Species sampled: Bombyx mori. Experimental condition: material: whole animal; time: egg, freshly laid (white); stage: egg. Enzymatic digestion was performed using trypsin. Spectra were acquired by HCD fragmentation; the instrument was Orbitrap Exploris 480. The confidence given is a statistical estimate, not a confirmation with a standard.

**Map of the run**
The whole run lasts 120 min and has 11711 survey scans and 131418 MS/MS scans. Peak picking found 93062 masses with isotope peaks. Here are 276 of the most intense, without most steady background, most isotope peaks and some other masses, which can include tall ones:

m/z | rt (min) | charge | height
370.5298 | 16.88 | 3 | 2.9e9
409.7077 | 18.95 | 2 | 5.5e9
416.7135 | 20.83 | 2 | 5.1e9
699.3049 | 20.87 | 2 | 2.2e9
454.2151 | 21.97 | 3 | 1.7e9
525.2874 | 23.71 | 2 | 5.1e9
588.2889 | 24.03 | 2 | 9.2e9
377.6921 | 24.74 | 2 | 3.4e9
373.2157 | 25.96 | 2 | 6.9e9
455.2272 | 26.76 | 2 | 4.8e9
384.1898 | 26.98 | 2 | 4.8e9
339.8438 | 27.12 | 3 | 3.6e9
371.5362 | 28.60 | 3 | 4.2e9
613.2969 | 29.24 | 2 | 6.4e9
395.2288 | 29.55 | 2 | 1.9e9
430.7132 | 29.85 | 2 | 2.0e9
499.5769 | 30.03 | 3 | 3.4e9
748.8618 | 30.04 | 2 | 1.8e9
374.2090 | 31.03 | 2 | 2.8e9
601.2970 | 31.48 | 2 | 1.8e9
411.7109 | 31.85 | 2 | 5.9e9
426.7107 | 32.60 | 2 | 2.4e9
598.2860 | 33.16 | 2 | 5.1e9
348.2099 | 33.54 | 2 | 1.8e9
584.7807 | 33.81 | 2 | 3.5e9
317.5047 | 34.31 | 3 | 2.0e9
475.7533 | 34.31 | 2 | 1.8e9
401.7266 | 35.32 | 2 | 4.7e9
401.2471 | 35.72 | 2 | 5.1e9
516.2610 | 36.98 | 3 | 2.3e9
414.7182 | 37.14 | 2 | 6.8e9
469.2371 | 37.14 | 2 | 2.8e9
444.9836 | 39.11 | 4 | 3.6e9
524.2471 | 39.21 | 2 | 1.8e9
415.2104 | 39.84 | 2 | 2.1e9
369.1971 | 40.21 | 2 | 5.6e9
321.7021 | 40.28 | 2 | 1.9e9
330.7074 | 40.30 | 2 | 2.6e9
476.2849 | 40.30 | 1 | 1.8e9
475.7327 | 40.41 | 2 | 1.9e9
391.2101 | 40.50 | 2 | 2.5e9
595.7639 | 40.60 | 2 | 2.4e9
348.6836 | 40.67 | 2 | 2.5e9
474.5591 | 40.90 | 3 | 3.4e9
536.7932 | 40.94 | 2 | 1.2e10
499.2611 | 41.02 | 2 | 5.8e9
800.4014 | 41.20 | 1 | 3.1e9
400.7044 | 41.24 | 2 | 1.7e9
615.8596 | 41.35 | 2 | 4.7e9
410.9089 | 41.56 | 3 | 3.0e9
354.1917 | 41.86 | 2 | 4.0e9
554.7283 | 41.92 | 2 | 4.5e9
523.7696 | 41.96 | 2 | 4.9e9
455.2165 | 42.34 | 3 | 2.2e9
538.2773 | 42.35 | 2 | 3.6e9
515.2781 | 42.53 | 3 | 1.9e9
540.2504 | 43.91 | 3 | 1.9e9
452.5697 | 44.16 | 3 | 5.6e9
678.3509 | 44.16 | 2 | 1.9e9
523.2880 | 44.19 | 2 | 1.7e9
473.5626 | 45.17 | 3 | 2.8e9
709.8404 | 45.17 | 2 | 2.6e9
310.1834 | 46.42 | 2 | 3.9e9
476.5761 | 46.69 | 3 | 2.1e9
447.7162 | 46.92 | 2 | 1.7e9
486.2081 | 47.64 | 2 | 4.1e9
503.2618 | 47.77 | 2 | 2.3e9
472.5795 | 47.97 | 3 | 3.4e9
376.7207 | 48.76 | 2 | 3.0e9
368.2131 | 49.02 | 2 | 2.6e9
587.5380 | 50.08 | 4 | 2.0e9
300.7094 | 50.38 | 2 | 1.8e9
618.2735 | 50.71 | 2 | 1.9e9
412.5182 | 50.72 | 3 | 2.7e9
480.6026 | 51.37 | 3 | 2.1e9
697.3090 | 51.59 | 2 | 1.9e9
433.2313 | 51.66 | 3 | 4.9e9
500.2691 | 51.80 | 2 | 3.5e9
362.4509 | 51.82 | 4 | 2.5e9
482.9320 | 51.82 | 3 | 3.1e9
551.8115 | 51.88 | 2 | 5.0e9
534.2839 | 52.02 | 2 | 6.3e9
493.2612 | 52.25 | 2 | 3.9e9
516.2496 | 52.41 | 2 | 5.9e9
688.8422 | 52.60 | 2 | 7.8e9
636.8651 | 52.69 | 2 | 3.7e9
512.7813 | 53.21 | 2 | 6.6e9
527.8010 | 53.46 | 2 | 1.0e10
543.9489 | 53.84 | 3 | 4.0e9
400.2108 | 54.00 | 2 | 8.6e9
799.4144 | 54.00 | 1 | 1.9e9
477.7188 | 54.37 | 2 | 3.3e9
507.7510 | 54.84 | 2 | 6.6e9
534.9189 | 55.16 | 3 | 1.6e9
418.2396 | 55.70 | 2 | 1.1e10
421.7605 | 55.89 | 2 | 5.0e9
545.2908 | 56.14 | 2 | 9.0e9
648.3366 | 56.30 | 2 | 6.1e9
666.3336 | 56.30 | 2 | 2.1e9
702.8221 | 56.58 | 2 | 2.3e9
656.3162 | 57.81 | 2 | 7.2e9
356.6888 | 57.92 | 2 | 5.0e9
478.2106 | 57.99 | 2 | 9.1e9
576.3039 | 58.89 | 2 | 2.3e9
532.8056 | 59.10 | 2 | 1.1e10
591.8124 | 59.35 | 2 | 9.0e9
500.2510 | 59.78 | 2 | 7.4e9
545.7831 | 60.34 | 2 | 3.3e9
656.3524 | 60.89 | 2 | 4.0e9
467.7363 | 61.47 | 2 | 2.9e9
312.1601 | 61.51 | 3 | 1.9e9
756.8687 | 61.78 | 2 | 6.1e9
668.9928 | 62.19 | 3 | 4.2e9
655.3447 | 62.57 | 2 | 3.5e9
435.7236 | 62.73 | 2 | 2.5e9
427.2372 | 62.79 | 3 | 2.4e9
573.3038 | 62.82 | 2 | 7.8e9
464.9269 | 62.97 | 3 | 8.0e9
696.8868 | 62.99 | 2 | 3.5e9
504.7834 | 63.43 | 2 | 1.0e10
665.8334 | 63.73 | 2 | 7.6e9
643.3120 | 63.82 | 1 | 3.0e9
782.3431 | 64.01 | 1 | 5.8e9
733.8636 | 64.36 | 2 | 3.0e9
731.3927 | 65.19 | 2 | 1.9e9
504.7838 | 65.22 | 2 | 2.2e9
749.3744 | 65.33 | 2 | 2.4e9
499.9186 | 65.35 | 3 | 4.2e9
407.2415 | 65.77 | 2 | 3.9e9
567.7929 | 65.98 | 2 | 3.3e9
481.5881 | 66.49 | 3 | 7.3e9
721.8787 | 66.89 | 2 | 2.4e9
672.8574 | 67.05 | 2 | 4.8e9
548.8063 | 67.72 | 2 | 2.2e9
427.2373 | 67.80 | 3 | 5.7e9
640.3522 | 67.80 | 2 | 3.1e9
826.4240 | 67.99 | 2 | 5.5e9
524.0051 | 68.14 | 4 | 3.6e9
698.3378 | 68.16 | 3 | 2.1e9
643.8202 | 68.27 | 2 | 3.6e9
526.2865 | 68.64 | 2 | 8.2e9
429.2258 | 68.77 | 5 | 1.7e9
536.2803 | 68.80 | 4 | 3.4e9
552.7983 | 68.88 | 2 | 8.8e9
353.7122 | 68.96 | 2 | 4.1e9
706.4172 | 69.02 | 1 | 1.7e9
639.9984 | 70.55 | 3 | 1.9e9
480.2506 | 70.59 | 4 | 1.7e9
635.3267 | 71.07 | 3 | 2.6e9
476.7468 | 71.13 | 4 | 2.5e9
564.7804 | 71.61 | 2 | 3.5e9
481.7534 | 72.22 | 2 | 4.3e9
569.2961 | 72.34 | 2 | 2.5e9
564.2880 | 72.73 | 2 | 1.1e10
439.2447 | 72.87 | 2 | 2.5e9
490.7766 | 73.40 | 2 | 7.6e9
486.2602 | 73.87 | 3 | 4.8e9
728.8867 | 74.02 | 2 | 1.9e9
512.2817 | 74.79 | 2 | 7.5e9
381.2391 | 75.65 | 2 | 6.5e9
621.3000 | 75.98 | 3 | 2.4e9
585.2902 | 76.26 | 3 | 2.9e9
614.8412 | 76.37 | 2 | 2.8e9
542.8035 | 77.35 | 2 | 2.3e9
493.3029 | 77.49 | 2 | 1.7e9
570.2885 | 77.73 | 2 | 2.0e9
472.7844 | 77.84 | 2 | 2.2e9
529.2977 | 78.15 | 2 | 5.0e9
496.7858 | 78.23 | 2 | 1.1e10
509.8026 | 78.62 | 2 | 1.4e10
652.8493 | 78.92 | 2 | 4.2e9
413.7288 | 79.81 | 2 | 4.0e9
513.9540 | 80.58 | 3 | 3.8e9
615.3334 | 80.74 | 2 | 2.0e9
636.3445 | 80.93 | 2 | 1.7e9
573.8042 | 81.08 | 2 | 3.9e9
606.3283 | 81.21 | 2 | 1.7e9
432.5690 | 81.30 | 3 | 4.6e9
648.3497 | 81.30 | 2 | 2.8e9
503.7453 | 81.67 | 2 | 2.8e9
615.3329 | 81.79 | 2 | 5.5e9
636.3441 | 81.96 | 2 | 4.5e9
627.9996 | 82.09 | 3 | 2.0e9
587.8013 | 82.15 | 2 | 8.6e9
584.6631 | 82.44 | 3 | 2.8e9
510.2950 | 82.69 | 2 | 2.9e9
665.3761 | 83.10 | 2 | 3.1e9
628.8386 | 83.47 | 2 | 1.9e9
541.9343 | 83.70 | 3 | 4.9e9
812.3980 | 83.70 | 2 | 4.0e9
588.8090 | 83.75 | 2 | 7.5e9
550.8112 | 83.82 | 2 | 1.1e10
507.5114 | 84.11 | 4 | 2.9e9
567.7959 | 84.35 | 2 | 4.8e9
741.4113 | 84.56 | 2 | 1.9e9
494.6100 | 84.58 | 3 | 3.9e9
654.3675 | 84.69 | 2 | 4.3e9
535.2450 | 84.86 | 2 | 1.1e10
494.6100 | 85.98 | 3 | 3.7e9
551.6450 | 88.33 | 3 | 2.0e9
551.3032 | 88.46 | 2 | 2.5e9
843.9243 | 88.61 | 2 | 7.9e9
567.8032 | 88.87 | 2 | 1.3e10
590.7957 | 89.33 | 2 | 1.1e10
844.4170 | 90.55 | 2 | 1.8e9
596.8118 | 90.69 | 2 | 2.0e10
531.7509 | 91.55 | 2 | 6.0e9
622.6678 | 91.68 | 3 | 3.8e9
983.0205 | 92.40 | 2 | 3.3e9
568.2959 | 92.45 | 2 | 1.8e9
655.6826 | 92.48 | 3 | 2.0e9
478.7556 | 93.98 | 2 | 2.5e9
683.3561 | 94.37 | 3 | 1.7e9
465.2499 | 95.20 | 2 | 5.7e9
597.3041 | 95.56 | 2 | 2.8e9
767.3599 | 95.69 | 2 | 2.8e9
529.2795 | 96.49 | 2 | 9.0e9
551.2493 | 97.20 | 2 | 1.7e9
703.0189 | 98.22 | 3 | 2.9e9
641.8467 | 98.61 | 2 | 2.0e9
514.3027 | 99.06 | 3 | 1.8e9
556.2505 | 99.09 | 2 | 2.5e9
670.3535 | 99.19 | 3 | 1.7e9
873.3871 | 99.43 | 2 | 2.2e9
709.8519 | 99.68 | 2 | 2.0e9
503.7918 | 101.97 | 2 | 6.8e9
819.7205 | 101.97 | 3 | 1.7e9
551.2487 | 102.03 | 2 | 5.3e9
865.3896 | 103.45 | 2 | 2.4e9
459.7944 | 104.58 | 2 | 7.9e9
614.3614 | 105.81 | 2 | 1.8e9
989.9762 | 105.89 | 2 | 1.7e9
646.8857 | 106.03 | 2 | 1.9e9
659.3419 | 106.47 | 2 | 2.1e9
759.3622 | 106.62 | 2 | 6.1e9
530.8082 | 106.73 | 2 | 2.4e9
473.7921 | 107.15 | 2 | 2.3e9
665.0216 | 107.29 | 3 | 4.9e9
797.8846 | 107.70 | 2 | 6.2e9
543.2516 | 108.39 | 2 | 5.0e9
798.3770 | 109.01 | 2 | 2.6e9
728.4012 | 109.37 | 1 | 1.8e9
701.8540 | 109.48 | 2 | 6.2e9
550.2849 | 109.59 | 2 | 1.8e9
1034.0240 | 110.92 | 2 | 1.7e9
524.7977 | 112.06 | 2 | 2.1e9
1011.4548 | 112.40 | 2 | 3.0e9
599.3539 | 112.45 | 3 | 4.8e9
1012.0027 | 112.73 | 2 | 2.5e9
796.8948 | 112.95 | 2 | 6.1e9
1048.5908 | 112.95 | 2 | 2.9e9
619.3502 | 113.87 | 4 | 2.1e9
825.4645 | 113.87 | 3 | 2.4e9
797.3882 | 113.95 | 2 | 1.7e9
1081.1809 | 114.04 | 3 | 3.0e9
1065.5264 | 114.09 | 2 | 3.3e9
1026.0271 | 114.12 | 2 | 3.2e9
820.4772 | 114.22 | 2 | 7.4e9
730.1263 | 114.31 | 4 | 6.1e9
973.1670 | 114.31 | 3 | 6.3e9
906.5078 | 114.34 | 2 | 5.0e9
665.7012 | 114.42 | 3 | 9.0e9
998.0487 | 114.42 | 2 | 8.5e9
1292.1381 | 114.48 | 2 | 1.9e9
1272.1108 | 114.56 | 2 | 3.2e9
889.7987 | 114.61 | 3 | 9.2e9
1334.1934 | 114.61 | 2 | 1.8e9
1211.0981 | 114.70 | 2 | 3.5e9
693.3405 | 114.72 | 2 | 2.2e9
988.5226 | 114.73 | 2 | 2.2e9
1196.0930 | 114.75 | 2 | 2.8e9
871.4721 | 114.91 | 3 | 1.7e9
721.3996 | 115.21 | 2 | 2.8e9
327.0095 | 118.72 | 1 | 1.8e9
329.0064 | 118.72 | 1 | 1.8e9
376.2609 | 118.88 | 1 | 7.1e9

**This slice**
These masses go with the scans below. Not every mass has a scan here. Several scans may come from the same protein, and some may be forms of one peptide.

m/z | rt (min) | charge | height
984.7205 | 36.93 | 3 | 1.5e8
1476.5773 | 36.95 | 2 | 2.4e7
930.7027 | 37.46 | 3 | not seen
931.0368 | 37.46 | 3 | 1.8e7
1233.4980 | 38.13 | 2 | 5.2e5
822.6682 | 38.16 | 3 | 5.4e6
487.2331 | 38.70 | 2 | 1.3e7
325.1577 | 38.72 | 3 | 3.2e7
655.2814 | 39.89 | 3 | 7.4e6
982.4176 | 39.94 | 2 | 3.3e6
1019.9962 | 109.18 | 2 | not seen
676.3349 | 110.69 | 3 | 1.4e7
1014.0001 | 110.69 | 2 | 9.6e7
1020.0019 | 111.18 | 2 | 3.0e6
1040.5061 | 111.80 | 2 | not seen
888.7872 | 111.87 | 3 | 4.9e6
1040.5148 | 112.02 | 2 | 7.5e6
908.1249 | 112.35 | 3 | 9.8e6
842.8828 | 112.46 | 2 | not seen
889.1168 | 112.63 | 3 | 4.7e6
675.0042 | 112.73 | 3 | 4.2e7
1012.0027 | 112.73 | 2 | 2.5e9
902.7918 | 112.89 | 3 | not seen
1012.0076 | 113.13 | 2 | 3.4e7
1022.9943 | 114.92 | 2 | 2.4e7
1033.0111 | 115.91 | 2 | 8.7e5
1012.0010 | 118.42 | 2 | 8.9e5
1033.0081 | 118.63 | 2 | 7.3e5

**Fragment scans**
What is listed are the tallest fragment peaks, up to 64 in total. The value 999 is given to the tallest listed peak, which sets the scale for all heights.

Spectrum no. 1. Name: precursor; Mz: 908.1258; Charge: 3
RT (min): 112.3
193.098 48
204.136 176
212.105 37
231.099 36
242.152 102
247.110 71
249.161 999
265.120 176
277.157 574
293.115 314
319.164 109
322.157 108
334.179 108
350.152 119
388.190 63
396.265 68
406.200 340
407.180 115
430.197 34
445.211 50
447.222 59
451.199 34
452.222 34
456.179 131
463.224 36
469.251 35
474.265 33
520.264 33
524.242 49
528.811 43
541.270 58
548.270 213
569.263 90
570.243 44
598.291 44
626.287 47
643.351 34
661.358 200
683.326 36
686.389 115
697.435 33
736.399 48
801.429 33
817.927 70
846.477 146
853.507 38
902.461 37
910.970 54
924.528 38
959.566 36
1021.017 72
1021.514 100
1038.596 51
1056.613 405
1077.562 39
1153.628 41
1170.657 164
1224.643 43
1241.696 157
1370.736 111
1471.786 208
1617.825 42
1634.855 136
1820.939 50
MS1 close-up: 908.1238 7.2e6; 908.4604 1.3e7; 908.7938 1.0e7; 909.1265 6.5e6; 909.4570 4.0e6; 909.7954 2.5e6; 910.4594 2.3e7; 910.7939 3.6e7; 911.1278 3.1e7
Fragment assignments: y2 at 204.136, y7 at 846.477, y8 at 959.566, y9 at 1056.613, y9^2+ at 528.811, y10 at 1170.657, y11 at 1241.696, y12 at 1370.736, y13 at 1471.786, y13^2+ at 736.399, y14 at 1634.855, y14^2+ at 817.927, y15 at 1820.939, y15^2+ at 910.970, y17^2+ at 1021.017, y18^2+ at 1077.562, b2 at 277.157, b3 at 406.200, b4 at 569.263, y6-NH3 at 643.351, y9-H2O at 1038.596, y10-NH3 at 1153.628, y14-NH3 at 1617.825, b3-H2O at 388.190, a2 at 249.161, a4 at 541.270, parent-NH3^3+ at 902.461, NP internal at 212.105, TE internal at 231.099, YT-H2O internal at 247.110, YT internal at 265.120, YE internal at 293.115, YW-CO internal at 322.157, YLG internal at 334.179, YW internal at 350.152, WYT internal at 451.199, YEY internal at 456.179, EYLG internal at 463.224, GYWY internal at 570.243, y17^2+ isotope at 1021.514
Proposed sequence: LYEYLGYWYTEANPLK[Carboxymethyl]LTQNGK
Estimated confidence: 70%

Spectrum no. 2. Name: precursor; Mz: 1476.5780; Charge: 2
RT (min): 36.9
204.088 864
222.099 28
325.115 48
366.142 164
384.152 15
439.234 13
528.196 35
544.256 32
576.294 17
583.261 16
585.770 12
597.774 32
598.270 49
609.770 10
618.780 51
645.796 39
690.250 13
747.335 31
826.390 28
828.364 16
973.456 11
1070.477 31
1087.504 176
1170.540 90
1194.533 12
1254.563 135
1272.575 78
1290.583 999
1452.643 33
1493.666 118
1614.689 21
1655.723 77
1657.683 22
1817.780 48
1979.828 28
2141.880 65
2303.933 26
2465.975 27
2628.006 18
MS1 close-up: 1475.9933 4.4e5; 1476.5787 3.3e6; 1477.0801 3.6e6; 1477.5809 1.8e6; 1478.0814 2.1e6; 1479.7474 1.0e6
Fragment assignments: y3 at 439.234, y4 at 576.294, y6 at 826.390, y7 at 973.456, oxonium HexNAc at 204.088, oxonium HexHexNAc at 366.142, oxonium Hex2HexNAc at 528.196, Y0^2+ at 544.256, Y1^2+ at 645.796, Y2^2+ at 747.335, Y3^2+ at 828.364, Y0 at 1087.504, Y1 at 1290.583, Y2 at 1493.666, Y3 at 1655.723, Y4 at 1817.780, Y5 at 1979.828
Proposed sequence: N[Glycan:HexNAc2Hex9]FSYHTYR
Estimated confidence: 90%

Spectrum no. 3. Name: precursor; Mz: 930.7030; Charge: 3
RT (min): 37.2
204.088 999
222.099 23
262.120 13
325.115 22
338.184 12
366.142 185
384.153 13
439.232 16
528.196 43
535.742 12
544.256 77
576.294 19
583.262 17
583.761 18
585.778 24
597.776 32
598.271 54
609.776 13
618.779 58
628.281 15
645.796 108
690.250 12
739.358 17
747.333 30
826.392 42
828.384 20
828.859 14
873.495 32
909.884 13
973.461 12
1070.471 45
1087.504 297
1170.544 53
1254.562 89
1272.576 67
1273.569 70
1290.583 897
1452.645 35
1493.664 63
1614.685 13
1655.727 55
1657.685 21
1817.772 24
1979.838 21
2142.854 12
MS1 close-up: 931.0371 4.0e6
Fragment assignments: y2 at 338.184, y3 at 439.232, y4 at 576.294, y5 at 739.358, y6 at 826.392, y7 at 973.461, b2 at 262.120, oxonium HexNAc at 204.088, oxonium HexHexNAc at 366.142, oxonium Hex2HexNAc at 528.196, Y0^2+ at 544.256, Y1^2+ at 645.796, Y2^2+ at 747.333, Y0 at 1087.504, Y1 at 1290.583, Y2 at 1493.664, Y3 at 1655.727, Y4 at 1817.772, Y5 at 1979.838
Proposed sequence: N[Glycan:HexNAc2Hex8]FSYHTYR
Estimated confidence: 90%

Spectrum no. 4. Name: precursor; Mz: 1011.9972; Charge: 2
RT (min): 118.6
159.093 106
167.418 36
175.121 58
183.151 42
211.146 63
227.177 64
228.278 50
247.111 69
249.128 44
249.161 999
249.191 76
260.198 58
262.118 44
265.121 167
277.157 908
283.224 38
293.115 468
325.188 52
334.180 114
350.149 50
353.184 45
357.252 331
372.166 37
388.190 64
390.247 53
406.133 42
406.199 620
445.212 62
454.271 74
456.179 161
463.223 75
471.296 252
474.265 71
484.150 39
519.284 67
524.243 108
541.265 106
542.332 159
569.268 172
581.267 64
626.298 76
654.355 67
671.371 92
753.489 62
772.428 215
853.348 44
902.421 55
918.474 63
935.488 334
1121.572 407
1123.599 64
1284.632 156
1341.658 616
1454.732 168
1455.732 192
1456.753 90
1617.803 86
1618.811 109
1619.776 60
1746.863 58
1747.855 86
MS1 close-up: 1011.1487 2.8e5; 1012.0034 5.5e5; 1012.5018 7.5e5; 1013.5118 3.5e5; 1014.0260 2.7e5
Fragment assignments: y2 at 260.198, y3 at 357.252, y4 at 471.296, y5 at 542.332, y6 at 671.371, y7 at 772.428, y8 at 935.488, y9 at 1121.572, y10 at 1284.632, y11 at 1341.658, y12 at 1454.732, y13 at 1617.803, y14 at 1746.863, b2 at 277.157, b3 at 406.199, b4 at 569.268, y4-NH3 at 454.271, y6-NH3 at 654.355, y8-NH3 at 918.474, b3-H2O at 388.190, a2 at 249.161, a4 at 541.265, PL-CO internal at 183.151, PL internal at 211.146, YT-H2O internal at 247.111, YT internal at 265.121, YE internal at 293.115, NPL internal at 325.188, YLG internal at 334.180, YEY internal at 456.179, EYLG internal at 463.223, W immonium at 159.093, y12 isotope at 1455.732, y13 isotope at 1618.811, y14 isotope at 1747.855
Proposed sequence: LYEYLGYWYTEANPLK
Estimated confidence: 99%

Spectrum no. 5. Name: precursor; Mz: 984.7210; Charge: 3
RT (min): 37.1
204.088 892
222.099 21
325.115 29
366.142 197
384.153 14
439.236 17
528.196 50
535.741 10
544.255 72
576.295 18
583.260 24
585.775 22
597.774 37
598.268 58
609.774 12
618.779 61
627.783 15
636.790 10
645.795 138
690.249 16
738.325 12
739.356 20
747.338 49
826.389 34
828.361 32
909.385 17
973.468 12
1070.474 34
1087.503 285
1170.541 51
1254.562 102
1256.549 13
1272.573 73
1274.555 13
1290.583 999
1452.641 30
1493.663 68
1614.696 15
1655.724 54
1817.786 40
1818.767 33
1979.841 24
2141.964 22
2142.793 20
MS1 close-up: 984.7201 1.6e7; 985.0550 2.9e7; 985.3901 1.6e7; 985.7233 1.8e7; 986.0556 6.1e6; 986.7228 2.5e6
Fragment assignments: y3 at 439.236, y4 at 576.295, y5 at 739.356, y6 at 826.389, y7 at 973.468, oxonium HexNAc at 204.088, oxonium HexHexNAc at 366.142, oxonium Hex2HexNAc at 528.196, Y0^2+ at 544.255, Y1^2+ at 645.795, Y2^2+ at 747.338, Y3^2+ at 828.361, Y4^2+ at 909.385, Y0 at 1087.503, Y1 at 1290.583, Y2 at 1493.663, Y3 at 1655.724, Y4 at 1817.786, Y5 at 1979.841
Proposed sequence: N[Glycan:HexNAc2Hex9]FSYHTYR
Estimated confidence: 90%

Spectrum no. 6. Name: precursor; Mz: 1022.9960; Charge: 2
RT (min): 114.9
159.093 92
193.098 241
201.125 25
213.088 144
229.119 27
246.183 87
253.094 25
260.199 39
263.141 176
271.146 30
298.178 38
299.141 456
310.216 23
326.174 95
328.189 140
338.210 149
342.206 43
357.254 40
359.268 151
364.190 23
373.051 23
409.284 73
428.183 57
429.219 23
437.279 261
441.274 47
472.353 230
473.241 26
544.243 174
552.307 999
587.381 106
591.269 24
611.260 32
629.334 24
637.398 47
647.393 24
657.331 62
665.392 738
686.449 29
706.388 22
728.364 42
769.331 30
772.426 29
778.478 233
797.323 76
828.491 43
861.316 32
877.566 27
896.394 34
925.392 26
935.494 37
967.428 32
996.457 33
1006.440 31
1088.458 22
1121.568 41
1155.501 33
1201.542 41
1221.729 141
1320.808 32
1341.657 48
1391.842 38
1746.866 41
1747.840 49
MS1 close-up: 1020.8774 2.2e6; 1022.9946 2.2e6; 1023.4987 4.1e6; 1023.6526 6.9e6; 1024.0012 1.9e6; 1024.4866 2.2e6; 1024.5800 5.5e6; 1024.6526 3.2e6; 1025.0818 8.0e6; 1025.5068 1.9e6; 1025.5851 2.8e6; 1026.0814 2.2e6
Fragment assignments: none
Proposed sequence: no peptide assigned

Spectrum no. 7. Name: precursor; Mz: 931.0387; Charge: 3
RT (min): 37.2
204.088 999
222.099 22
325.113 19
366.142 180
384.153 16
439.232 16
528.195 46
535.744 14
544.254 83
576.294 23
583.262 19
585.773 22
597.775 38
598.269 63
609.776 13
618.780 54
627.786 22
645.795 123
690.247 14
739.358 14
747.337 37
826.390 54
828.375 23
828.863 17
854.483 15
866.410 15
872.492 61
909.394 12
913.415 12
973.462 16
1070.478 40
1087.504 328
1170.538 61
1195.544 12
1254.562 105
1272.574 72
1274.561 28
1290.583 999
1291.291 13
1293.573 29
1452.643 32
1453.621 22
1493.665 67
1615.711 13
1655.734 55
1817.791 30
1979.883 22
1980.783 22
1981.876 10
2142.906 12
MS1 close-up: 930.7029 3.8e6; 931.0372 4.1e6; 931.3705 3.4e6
Fragment assignments: y3 at 439.232, y4 at 576.294, y5 at 739.358, y6 at 826.390, y7 at 973.462, oxonium HexNAc at 204.088, oxonium HexHexNAc at 366.142, oxonium Hex2HexNAc at 528.195, Y0^2+ at 544.254, Y1^2+ at 645.795, Y2^2+ at 747.337, Y4^2+ at 909.394, Y0 at 1087.504, Y1 at 1290.583, Y2 at 1493.665, Y3 at 1655.734, Y4 at 1817.791
Proposed sequence: NFSYHTYR with an N-glycan of about 1703 Da, composition not settled, taking the precursor as the M+1 isotope peak
Estimated confidence: 90%

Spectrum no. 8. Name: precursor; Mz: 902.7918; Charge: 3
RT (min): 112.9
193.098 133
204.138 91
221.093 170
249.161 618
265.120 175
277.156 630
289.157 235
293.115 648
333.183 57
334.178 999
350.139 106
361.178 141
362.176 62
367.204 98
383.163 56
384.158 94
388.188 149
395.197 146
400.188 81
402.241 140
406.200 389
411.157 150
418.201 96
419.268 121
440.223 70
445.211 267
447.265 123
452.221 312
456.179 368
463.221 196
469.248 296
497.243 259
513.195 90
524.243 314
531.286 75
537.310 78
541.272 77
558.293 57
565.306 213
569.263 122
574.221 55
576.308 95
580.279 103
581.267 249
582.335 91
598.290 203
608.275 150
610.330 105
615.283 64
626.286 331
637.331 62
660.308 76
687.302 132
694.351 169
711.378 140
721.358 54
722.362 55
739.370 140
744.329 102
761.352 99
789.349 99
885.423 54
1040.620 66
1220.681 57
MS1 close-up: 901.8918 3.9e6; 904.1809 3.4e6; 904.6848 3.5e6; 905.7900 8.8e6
Fragment assignments: y9 at 1040.620, b2 at 277.156, b3 at 406.200, b4 at 569.263, b6 at 739.370, b3-H2O at 388.188, b6-H2O at 721.358, a2 at 249.161, a4 at 541.272, a6 at 711.378
Proposed sequence: LYEYLGYWYTEANPLKLTQNGK[Acetyl]
Estimated confidence: 40%

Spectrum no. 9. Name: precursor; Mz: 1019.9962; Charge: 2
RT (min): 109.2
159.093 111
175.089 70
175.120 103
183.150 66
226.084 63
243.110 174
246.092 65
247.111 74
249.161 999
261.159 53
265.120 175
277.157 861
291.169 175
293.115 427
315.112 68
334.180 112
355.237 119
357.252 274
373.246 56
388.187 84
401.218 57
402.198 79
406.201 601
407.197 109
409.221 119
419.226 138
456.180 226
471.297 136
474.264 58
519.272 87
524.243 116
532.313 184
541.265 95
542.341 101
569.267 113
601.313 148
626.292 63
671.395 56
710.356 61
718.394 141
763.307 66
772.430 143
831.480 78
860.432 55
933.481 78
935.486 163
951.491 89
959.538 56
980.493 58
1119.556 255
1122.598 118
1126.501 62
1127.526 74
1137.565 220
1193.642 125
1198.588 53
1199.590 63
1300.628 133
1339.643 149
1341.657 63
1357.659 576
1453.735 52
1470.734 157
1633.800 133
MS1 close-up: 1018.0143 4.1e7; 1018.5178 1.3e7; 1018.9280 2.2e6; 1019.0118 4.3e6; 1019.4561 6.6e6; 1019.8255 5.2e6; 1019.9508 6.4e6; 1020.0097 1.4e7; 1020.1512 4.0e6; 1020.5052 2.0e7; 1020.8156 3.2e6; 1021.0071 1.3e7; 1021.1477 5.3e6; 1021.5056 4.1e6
Against scan 4, this peptide measures about 16.00 Da heavier. Recurring here: scan 4's b2, b3, b4, y3, y4, y5, y7 and y8. Moved by the same mass: that scan's y9 to 1137.565, y10 to 1300.628, y11 to 1357.659, y12 to 1470.734, y13 to 1633.800.
Fragment assignments: y3 at 357.252, y4 at 471.297, y5 at 542.341, y7 at 772.430, y8 at 935.486, y9 at 1137.565, y10 at 1300.628, y11 at 1357.659, y12 at 1470.734, y13 at 1633.800, b2 at 277.157, b3 at 406.201, b4 at 569.267, y9-H2O at 1119.556, y11-H2O at 1339.643, b3-H2O at 388.187, a2 at 249.161, YT-H2O internal at 247.111, YT internal at 265.120, YE internal at 293.115, YLG internal at 334.180, YEY internal at 456.180, W immonium at 159.093
Proposed sequence: LYEYLGYW[Oxidation]YTEANPLK
Estimated confidence: 75%

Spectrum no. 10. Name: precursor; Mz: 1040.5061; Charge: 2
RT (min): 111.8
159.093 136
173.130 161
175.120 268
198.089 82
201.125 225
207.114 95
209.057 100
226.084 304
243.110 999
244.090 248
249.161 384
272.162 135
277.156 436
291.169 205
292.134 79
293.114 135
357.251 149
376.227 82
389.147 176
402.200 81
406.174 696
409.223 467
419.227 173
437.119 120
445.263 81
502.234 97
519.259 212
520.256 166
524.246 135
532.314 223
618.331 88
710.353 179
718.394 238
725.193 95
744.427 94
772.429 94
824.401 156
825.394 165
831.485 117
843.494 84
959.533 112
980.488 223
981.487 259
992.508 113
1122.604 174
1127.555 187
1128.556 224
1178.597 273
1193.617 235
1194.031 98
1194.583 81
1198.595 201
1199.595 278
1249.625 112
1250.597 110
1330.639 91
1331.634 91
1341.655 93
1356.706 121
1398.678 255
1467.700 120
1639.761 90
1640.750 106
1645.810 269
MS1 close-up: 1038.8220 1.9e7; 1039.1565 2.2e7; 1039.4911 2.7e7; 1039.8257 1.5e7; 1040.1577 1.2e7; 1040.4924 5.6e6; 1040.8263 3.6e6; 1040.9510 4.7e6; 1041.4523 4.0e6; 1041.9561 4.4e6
Fragment assignments: y3 at 357.251, y8 at 992.508, y9 at 1178.597, y10 at 1341.655, y11 at 1398.678, b2 at 277.156, a2 at 249.161, W immonium at 159.093
Proposed sequence: LYEYLGYWYTE[Carbamidomethyl]ANPLK
Estimated confidence: 25%

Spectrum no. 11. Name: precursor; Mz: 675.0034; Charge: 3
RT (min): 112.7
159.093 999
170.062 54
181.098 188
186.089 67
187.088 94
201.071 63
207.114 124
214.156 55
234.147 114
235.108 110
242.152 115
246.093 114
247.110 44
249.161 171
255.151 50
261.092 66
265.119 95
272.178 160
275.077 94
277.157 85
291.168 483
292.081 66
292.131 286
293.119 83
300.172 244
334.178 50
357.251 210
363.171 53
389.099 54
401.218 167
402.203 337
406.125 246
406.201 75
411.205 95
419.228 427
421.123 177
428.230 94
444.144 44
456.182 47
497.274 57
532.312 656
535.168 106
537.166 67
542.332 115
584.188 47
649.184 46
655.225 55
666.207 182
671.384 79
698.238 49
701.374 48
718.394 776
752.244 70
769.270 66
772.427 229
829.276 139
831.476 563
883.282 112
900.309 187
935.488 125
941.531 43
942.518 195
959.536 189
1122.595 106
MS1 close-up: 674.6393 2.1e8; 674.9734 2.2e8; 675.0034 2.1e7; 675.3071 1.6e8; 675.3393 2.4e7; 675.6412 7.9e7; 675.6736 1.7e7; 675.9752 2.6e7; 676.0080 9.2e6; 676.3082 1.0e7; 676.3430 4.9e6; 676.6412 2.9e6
Same neutral mass as scan 4, in a different charge state, but 6 min earlier. Shared peaks include scan 4's b2, b3, y3, y5, y6, y7 and y8.
Fragment assignments: y3 at 357.251, y5 at 542.332, y6 at 671.384, y7 at 772.427, y8 at 935.488, b2 at 277.157, b3 at 406.201, a2 at 249.161, YLG internal at 334.178, YEY internal at 456.182, W immonium at 159.093
Proposed sequence: LYEYLGYWYTEANPLK
Estimated confidence: 90%
Probable second peptide in the scan: MNC[Carbamidomethyl]MEYAYQLWLQGSK/3 at m/z 674.64, with y2 at 234.147, b2 at 246.093, y3 at 291.168, b3 at 406.125, y4 at 419.228, y5 at 532.312, b4 at 537.166, b5 at 666.207, y6 at 718.394, b6 at 829.276, y7 at 831.476, b7 at 900.309, y8 at 959.536

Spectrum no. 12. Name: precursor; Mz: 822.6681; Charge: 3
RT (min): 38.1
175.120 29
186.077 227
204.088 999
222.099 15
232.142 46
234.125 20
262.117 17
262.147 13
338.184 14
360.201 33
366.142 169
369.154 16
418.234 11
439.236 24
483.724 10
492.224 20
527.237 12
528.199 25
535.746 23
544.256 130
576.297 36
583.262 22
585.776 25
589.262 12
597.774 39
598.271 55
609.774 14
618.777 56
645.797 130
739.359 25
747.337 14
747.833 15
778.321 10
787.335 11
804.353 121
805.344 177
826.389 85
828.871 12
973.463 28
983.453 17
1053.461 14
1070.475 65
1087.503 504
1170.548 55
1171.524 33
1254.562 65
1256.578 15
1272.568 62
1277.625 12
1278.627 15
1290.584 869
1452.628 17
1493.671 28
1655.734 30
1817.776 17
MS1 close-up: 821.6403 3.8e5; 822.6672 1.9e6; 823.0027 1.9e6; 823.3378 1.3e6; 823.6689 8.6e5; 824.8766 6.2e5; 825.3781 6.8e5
Fragment assignments: y1 at 175.120, y2 at 338.184, y3 at 439.236, y4 at 576.297, y5 at 739.359, y6 at 826.389, y7 at 973.463, b2 at 262.117, a2 at 234.125, oxonium HexNAc-H2O at 186.077, oxonium HexNAc at 204.088, oxonium HexHexNAc at 366.142, oxonium Hex2HexNAc at 528.199, Y0^2+ at 544.256, Y1^2+ at 645.797, Y2^2+ at 747.337, Y0 at 1087.503, Y1 at 1290.584, Y2 at 1493.671, Y3 at 1655.734, Y4 at 1817.776, Y2^2+ isotope at 747.833
Proposed sequence: NFSYHTYR plus an N-glycan near 1378 Da; its composition is open
Estimated confidence: 90%

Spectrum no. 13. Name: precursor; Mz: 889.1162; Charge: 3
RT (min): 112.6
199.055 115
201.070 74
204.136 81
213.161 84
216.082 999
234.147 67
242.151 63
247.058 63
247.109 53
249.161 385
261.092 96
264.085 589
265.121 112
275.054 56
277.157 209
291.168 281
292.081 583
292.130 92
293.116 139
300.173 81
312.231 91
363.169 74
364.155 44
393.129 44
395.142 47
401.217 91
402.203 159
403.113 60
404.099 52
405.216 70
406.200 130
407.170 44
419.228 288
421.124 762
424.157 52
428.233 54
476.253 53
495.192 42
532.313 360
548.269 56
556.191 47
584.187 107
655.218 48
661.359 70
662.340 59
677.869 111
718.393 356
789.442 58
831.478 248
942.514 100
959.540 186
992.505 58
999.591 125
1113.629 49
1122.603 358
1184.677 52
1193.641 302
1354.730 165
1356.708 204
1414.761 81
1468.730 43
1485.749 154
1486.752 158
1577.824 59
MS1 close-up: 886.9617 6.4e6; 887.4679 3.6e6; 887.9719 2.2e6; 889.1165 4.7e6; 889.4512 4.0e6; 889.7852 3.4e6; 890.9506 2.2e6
Compared with scan 11, this peptide measures about 642.34 Da heavier. The peaks in common include scan 11's b2 and b3. Shifted by that mass: scan 11's y3 to 999.591 (y9 here), y5 to 1184.677 (y11 here), y7 to 1414.761 (y13 here), y8 to 1577.824 (y14 here).
Fragment assignments: y2 at 204.136, y5 at 548.269, y6 at 661.359, y7 at 789.442, y9 at 999.591, y10 at 1113.629, y11 at 1184.677, y13 at 1414.761, y14 at 1577.824, y17^2+ at 992.505, b2 at 277.157, b3 at 406.200, a2 at 249.161
Proposed sequence: LYEYLGYWYTEANPLKLTQN[Deamidated]GK
Estimated confidence: 80%

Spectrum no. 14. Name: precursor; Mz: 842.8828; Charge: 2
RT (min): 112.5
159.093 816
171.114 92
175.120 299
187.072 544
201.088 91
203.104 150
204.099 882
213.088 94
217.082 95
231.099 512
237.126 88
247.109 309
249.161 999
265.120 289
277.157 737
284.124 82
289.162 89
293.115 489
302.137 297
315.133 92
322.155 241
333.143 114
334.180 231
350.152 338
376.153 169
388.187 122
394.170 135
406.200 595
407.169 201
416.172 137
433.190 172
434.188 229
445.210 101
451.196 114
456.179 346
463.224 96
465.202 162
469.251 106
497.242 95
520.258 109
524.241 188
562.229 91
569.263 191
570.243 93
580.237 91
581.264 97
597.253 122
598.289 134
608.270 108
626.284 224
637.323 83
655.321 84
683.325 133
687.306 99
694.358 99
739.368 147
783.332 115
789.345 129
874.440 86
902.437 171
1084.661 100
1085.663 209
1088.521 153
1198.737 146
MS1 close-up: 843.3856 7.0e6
Relative to scan 4, this peptide measures about 338.23 Da lighter. The peaks in common include scan 4's b2, b3 and b4. Moved by the same mass: that scan's y5 to 204.099 (y2 here), y6 to 333.143 (y3 here), y8 to 597.253 (y5 here), y9 to 783.332 (y6 here).
Fragment assignments: y2 at 204.099, y3 at 333.143, y4 at 434.188, y5 at 597.253, y6 at 783.332, b2 at 277.157, b3 at 406.200, b4 at 569.263, b6 at 739.368, b7 at 902.437, b8 at 1088.521, y2-NH3 at 187.072, y3-H2O at 315.133, y5-NH3 at 580.237, b3-H2O at 388.187, a2 at 249.161, a7 at 874.440, LG internal at 171.114, EA internal at 201.088, TE-CO internal at 203.104, TE-H2O internal at 213.088, TE internal at 231.099, YT-CO internal at 237.126, YT-H2O internal at 247.109, YT internal at 265.120, TEA-H2O internal at 284.124, YE internal at 293.115, TEA internal at 302.137, YW-CO internal at 322.155, YLG internal at 334.180, YW internal at 350.152, YEY internal at 456.179, EYLG internal at 463.224, YTEA internal at 465.202, YLGY internal at 497.242, LGYW internal at 520.258, GYWY internal at 570.243, W immonium at 159.093
Proposed sequence: LYEYLGYWYTEAN
Estimated confidence: 98%

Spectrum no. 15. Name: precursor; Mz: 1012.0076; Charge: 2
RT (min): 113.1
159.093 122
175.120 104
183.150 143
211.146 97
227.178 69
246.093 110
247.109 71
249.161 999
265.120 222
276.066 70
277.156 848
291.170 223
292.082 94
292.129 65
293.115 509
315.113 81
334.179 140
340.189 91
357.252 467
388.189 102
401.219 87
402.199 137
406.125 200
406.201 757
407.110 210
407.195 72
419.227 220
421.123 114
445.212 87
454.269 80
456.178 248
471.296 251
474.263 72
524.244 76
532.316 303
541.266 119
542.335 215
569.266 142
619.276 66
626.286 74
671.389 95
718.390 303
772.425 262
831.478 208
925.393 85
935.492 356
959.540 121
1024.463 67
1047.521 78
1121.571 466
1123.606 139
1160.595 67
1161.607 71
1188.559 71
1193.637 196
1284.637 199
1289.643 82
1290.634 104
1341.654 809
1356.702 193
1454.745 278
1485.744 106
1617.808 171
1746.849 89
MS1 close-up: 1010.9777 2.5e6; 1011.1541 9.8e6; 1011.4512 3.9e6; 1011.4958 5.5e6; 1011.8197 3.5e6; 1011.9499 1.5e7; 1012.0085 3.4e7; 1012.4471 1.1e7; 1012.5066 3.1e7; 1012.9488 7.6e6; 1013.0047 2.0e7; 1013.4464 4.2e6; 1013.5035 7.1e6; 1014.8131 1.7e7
Same neutral mass as scan 11, in a different charge state and at about the same time. Recurring here: scan 11's b2, b3, y3, y5, y7 and y8.
Fragment assignments: y3 at 357.252, y4 at 471.296, y5 at 542.335, y7 at 772.425, y8 at 935.492, y9 at 1121.571, y10 at 1284.637, y11 at 1341.654, y12 at 1454.745, y13 at 1617.808, y14 at 1746.849, b2 at 277.156, b3 at 406.201, b4 at 569.266, y4-NH3 at 454.269, b3-H2O at 388.189, a2 at 249.161, a4 at 541.266, PL-CO internal at 183.150, PL internal at 211.146, YT-H2O internal at 247.109, YT internal at 265.120, YE internal at 293.115, YLG internal at 334.179, YEY internal at 456.178, W immonium at 159.093
Proposed sequence: LYEYLGYWYTEANPLK
Estimated confidence: 90%
Probable second peptide in the scan: MNC[Carbamidomethyl]MEYAYQLWLQGSK/2 at m/z 1011.46, with b2 at 246.093, y3 at 291.170, b3 at 406.125, y4 at 419.227, y5 at 532.316, y6 at 718.390, y7 at 831.478, y8 at 959.540, y10 at 1193.637, y11 at 1356.702, y12 at 1485.744

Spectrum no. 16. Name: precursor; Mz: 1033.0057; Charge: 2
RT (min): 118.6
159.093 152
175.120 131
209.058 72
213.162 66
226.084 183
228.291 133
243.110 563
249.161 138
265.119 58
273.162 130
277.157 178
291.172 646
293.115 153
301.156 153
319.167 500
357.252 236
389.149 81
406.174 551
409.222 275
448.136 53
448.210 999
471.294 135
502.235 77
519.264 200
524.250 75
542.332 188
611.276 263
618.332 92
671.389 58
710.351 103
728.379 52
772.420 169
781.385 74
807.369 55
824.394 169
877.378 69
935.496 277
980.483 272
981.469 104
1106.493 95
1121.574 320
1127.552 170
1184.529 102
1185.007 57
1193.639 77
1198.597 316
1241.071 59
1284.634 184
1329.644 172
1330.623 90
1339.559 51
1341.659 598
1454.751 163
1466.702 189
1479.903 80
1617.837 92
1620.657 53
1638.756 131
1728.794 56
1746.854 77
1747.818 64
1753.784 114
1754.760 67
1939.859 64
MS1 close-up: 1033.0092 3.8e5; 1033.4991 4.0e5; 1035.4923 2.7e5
Against scan 15, this peptide measures about 42.00 Da heavier. Recurring here: that scan's y5, y7, y8, y9, y10, y11, y12 and y14. Shifted by that mass: that scan's b4 to 611.276.
Fragment assignments: y3 at 357.252, y4 at 471.294, y5 at 542.332, y6 at 671.389, y7 at 772.420, y8 at 935.496, y9 at 1121.574, y10 at 1284.634, y11 at 1341.659, y12 at 1454.751, y14 at 1746.854, b2 at 319.167, b3 at 448.210, b4 at 611.276, b6 at 781.385, b2-H2O at 301.156, a2 at 291.172, YL-CO internal at 249.161, YT internal at 265.119, YL internal at 277.157, YE internal at 293.115, W immonium at 159.093
Proposed sequence: [Acetyl]-LYEYLGYWYTEANPLK
Estimated confidence: 85%

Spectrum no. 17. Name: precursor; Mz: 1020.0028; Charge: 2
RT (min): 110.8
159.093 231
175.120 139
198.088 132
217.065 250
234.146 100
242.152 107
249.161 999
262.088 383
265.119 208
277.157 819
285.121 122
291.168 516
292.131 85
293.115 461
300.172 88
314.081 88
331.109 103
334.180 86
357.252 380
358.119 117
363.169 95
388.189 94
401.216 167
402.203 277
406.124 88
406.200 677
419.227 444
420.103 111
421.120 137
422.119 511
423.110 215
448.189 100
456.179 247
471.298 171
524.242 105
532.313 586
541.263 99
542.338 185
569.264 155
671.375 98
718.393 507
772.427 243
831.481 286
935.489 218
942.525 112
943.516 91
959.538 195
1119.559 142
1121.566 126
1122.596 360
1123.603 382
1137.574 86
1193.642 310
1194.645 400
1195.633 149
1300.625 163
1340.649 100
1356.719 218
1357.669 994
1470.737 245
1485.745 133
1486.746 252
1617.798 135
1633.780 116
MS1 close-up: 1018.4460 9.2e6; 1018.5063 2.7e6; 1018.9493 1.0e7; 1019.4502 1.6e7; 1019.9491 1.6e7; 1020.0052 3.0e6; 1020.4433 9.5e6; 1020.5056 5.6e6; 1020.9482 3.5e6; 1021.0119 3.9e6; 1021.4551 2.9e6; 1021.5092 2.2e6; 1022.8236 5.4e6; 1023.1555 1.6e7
Relative to scan 15, this peptide measures about 15.99 Da heavier. Shared peaks include scan 15's b2, b3, b4, y3, y4, y5, y7 and y8. Shifted by that mass: that scan's y9 to 1137.574, y10 to 1300.625, y11 to 1357.669, y12 to 1470.737, y13 to 1633.780.
Fragment assignments: y3 at 357.252, y4 at 471.298, y5 at 542.338, y6 at 671.375, y7 at 772.427, y8 at 935.489, y9 at 1137.574, y10 at 1300.625, y11 at 1357.669, y12 at 1470.737, y13 at 1633.780, b2 at 277.157, b3 at 406.200, b4 at 569.264, y9-H2O at 1119.559, y11-NH3 at 1340.649, b3-H2O at 388.189, a2 at 249.161, YLG internal at 334.180, YEY internal at 456.179, W immonium at 159.093
Proposed sequence: LYEYLGYW[Oxidation]YTEANPLK
Estimated confidence: 65%

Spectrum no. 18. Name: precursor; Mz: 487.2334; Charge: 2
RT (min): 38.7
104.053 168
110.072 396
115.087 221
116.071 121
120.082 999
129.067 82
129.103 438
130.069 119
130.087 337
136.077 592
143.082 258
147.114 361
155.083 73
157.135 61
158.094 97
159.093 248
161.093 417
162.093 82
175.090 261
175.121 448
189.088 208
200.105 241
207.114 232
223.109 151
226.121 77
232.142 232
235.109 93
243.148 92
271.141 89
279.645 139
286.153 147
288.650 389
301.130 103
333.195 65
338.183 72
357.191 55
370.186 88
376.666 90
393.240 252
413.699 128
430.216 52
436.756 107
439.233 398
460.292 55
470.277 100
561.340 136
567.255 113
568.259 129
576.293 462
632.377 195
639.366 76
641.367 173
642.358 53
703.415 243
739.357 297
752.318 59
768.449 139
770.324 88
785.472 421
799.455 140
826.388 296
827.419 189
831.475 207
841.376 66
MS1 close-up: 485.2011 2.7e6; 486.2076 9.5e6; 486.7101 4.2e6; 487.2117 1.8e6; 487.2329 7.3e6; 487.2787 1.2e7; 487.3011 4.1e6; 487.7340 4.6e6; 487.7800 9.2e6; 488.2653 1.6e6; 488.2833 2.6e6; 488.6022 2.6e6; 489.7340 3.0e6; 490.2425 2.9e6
Fragment assignments: y1 at 175.121, y2 at 338.183, y3 at 439.233, y4 at 576.293, y4^2+ at 288.650, y5 at 739.357, y5^2+ at 370.186, y6 at 826.388, y6^2+ at 413.699, b2 at 235.109, y1-NH3 at 158.094, y4-H2O^2+ at 279.645, a2 at 207.114, H immonium at 110.072, F immonium at 120.082, Y immonium at 136.077
Proposed sequence: FSYHTYR
Estimated confidence: 99%

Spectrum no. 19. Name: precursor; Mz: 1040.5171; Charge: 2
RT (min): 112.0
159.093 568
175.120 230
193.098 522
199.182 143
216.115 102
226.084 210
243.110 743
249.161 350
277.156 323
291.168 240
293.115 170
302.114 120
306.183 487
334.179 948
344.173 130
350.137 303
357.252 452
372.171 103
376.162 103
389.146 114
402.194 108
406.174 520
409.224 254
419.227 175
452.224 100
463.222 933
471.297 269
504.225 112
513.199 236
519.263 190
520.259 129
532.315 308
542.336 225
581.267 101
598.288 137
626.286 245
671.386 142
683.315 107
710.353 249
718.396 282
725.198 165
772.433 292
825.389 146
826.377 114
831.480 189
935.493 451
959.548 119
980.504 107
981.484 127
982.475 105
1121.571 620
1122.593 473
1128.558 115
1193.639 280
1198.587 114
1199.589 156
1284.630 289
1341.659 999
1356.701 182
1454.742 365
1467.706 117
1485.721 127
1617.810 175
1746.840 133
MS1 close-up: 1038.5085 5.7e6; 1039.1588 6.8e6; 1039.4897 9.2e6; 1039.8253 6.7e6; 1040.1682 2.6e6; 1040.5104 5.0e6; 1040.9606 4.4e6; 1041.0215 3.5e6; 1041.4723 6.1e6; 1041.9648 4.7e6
Compared with scan 15, the neutral mass is about 57.02 Da heavier. Recurring here: scan 15's y7, y8, y9, y10, y11, y12, y13 and y14. Moved by the same mass: scan 15's b2 to 334.179, b3 to 463.222, b4 to 626.286.
Fragment assignments: y3 at 357.252, y4 at 471.297, y5 at 542.336, y7 at 772.433, y8 at 935.493, y9 at 1121.571, y10 at 1284.630, y11 at 1341.659, y12 at 1454.742, y13 at 1617.810, y14 at 1746.840, b2 at 334.179, b3 at 463.222, b4 at 626.286, a2 at 306.183, a4 at 598.288, YL-CO internal at 249.161, YL internal at 277.156, YE internal at 293.115, LGYW internal at 520.259, W immonium at 159.093
Proposed sequence: [Carbamidomethyl]-LYEYLGYWYTEANPLK
Estimated confidence: 60%

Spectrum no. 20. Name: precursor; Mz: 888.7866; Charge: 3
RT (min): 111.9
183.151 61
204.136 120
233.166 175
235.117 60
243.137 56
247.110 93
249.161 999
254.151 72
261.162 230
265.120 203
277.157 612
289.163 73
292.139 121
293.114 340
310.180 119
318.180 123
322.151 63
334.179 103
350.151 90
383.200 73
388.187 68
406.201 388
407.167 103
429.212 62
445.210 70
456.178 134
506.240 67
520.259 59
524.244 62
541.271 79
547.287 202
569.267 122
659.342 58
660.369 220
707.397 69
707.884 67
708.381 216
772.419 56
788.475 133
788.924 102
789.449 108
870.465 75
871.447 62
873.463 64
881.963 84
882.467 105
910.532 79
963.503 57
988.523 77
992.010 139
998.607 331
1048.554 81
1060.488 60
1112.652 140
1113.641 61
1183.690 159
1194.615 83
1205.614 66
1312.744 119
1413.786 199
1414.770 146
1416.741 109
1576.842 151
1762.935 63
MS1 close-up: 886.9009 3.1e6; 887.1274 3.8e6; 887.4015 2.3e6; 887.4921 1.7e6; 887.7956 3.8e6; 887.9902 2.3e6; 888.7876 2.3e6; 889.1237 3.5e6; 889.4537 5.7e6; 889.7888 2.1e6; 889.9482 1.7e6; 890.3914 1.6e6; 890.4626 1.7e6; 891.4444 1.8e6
Relative to scan 15, the neutral mass is about 641.34 Da heavier. The peaks in common include that scan's b2, b3 and b4. Shifted by that mass: that scan's y3 to 998.607 (y9 here), y4 to 1112.652 (y10 here), y5 to 1183.690 (y11 here), y7 to 1413.786 (y13 here), y8 to 1576.842 (y14 here).
Fragment assignments: y2 at 204.136, y3 at 318.180, y5 at 547.287, y6 at 660.369, y7 at 788.475, y9 at 998.607, y10 at 1112.652, y11 at 1183.690, y12 at 1312.744, y13 at 1413.786, y13^2+ at 707.397, y14 at 1576.842, y14^2+ at 788.924, y15 at 1762.935, y15^2+ at 881.963, y16^2+ at 963.503, y17^2+ at 992.010, y18^2+ at 1048.554, y20^2+ at 1194.615, b2 at 277.157, b3 at 406.201, b4 at 569.267, y4-NH3 at 429.212, y15-NH3^2+ at 873.463, b3-H2O at 388.187, a2 at 249.161, a4 at 541.271, YT-H2O internal at 247.110, YT internal at 265.120, YE internal at 293.114, YLG internal at 334.179, YW internal at 350.151, YEY internal at 456.178, LGYW internal at 520.259, y15^2+ isotope at 882.467
Proposed sequence: LYEYLGYWYTEANPLKLTQNGK
Estimated confidence: 99%

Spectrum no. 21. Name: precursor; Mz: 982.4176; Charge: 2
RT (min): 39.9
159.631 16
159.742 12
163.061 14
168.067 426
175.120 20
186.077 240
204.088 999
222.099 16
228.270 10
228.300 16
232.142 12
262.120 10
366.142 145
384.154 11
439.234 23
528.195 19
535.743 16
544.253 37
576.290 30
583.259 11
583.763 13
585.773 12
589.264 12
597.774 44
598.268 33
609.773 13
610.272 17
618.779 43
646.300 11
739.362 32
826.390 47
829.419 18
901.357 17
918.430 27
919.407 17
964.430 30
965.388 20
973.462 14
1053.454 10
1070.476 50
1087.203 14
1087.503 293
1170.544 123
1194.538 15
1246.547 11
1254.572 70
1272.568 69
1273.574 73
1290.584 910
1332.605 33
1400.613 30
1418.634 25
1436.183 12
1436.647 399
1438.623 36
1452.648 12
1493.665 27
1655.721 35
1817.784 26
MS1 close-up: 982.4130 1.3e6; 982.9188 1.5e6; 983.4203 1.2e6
Fragment assignments: y1 at 175.120, y3 at 439.234, y4 at 576.290, y5 at 739.362, y6 at 826.390, y7 at 973.462, b2 at 262.120, oxonium HexNAc-2H2O at 168.067, oxonium HexNAc-H2O at 186.077, oxonium HexNAc at 204.088, oxonium HexHexNAc at 366.142, oxonium Hex2HexNAc at 528.195, Y0^2+ at 544.253, Y0 at 1087.503, Y1 at 1290.584, Y1+Fuc at 1436.647, Y2 at 1493.665, Y3 at 1655.721, Y4 at 1817.784
Proposed sequence: N[Glycan:HexNAc2Hex2Fuc1]FSYHTYR
Estimated confidence: 90%

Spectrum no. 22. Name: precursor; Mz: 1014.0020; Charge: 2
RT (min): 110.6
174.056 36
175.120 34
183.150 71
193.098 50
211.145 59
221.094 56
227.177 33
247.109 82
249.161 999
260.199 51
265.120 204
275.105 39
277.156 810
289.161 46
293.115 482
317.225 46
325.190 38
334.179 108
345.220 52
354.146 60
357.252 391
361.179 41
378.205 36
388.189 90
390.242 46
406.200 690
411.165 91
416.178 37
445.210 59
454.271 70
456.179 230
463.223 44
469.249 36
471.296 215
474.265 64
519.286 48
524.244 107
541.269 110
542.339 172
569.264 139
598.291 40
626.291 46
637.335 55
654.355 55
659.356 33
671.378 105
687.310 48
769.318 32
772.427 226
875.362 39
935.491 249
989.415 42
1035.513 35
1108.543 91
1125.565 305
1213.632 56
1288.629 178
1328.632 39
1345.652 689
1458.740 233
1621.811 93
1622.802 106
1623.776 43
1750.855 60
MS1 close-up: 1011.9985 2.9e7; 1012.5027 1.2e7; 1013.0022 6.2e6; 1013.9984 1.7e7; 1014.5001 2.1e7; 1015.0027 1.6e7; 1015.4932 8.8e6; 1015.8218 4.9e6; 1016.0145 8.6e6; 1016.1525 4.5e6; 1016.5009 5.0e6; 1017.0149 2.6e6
Against scan 15, this peptide measures about 3.99 Da heavier. Recurring here: that scan's b2, b3, b4, y3, y4, y5, y7 and y8. Moved by the same mass: scan 15's y9 to 1125.565, y10 to 1288.629, y11 to 1345.652, y12 to 1458.740, y13 to 1621.811.
Fragment assignments: y2 at 260.199, y3 at 357.252, y4 at 471.296, y5 at 542.339, y6 at 671.378, y7 at 772.427, y8 at 935.491, y9 at 1125.565, y10 at 1288.629, y11 at 1345.652, y12 at 1458.740, y13 at 1621.811, y14 at 1750.855, b2 at 277.156, b3 at 406.200, b4 at 569.264, y4-NH3 at 454.271, y6-NH3 at 654.355, y9-NH3 at 1108.543, y11-NH3 at 1328.632, b3-H2O at 388.189, a2 at 249.161, a3 at 378.205, a4 at 541.269, PL-CO internal at 183.150, GY-CO internal at 193.098, PL internal at 211.145, GY internal at 221.094, YT-H2O internal at 247.109, YT internal at 265.120, YE-H2O internal at 275.105, YE internal at 293.115, NPL internal at 325.190, YLG internal at 334.179, YW[Trp->Kynurenin] internal at 354.146, TEAN internal at 416.178, YEY internal at 456.179, EYLG internal at 463.223, y13 isotope at 1622.802
Proposed sequence: LYEYLGYW[Trp->Kynurenin]YTEANPLK
Estimated confidence: 90%

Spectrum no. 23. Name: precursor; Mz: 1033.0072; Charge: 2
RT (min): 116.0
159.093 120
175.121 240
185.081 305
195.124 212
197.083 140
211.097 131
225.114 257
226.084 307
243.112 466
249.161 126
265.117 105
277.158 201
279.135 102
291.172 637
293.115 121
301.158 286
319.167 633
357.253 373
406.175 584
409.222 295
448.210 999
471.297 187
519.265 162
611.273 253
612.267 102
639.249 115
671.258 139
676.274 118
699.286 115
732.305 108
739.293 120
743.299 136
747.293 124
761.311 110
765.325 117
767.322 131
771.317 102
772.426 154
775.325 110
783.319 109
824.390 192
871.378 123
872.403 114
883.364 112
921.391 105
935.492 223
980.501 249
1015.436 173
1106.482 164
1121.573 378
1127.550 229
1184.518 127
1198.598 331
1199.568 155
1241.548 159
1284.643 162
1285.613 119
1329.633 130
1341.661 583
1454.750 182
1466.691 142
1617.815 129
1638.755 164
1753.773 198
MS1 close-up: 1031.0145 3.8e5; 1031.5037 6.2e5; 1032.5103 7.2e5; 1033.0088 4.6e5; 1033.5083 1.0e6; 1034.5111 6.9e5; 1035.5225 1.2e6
Same precursor as scan 16, but 3 min earlier. Shared peaks include that scan's y3, y4, y7, y8, y9, y10, y11 and y12.
Fragment assignments: y3 at 357.253, y4 at 471.297, y7 at 772.426, y8 at 935.492, y9 at 1121.573, y10 at 1284.643, y11 at 1341.661, y12 at 1454.750, y13 at 1617.815, b2 at 319.167, b3 at 448.210, b4 at 611.273, b2-H2O at 301.158, a2 at 291.172, W immonium at 159.093
Proposed sequence: [Acetyl]-LYEYLGYWYTEANPLK
Estimated confidence: 85%

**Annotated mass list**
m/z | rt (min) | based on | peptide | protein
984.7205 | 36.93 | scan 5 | N[Glycan:HexNAc2Hex9]FSYHTYR | VG
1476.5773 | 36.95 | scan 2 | N[Glycan:HexNAc2Hex9]FSYHTYR | VG
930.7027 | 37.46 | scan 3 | N[Glycan:HexNAc2Hex8]FSYHTYR | VG
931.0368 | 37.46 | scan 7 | NFSYHTYR, glycosylated (about 1703 Da of glycan, composition uncertain), taking the precursor as the M+1 isotope peak | VG
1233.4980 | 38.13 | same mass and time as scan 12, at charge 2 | NFSYHTYR plus an N-glycan near 1378 Da; its composition is open | VG
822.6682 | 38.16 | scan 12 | NFSYHTYR plus an N-glycan near 1378 Da; its composition is open | VG
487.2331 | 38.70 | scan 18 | FSYHTYR | VG
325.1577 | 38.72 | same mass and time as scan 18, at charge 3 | FSYHTYR | VG
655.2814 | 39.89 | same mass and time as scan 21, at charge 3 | N[Glycan:HexNAc2Hex2Fuc1]FSYHTYR | VG
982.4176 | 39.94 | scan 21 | N[Glycan:HexNAc2Hex2Fuc1]FSYHTYR | VG
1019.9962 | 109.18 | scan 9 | LYEYLGYW[Oxidation]YTEANPLK (uncertain) | VG, if the peptide is right
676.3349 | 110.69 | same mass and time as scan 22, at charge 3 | LYEYLGYW[Trp->Kynurenin]YTEANPLK | VG
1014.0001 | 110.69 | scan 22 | LYEYLGYW[Trp->Kynurenin]YTEANPLK | VG
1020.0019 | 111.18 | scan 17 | LYEYLGYW[Oxidation]YTEANPLK (uncertain) | VG, if the peptide is right
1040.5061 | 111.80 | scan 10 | LYEYLGYWYTE[Carbamidomethyl]ANPLK (only a guess) | VG, if the peptide is right
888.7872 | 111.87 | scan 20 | LYEYLGYWYTEANPLKLTQNGK | VG
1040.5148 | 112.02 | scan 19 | [Carbamidomethyl]-LYEYLGYWYTEANPLK (uncertain) | VG, if the peptide is right
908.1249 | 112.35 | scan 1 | LYEYLGYWYTEANPLK[Carboxymethyl]LTQNGK (uncertain) | VG, if the peptide is right
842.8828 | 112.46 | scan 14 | LYEYLGYWYTEAN | VG
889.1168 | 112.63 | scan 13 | LYEYLGYWYTEANPLKLTQN[Deamidated]GK (uncertain) | VG, if the peptide is right
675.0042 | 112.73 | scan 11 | LYEYLGYWYTEANPLK | VG
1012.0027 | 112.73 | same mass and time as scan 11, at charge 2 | LYEYLGYWYTEANPLK | VG
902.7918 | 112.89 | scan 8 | LYEYLGYWYTEANPLKLTQNGK[Acetyl] (only a guess) | VG, if the peptide is right
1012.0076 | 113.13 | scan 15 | LYEYLGYWYTEANPLK | VG
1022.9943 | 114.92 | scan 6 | no label | -
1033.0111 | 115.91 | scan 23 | [Acetyl]-LYEYLGYWYTEANPLK | VG
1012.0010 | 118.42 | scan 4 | LYEYLGYWYTEANPLK | VG
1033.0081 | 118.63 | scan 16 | [Acetyl]-LYEYLGYWYTEANPLK | VG

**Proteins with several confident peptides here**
- Scans 2, 3, 4, 5, 7, 11, 12, 14, 15, 16, 18, 20, 21, 22 and 23: 5 peptides of Vitellogenin (VG, Q27309). These scans cover residues 1357-1386 of its 1782 residues. Scans 1, 8, 9, 10, 13, 17 and 19 may belong here too.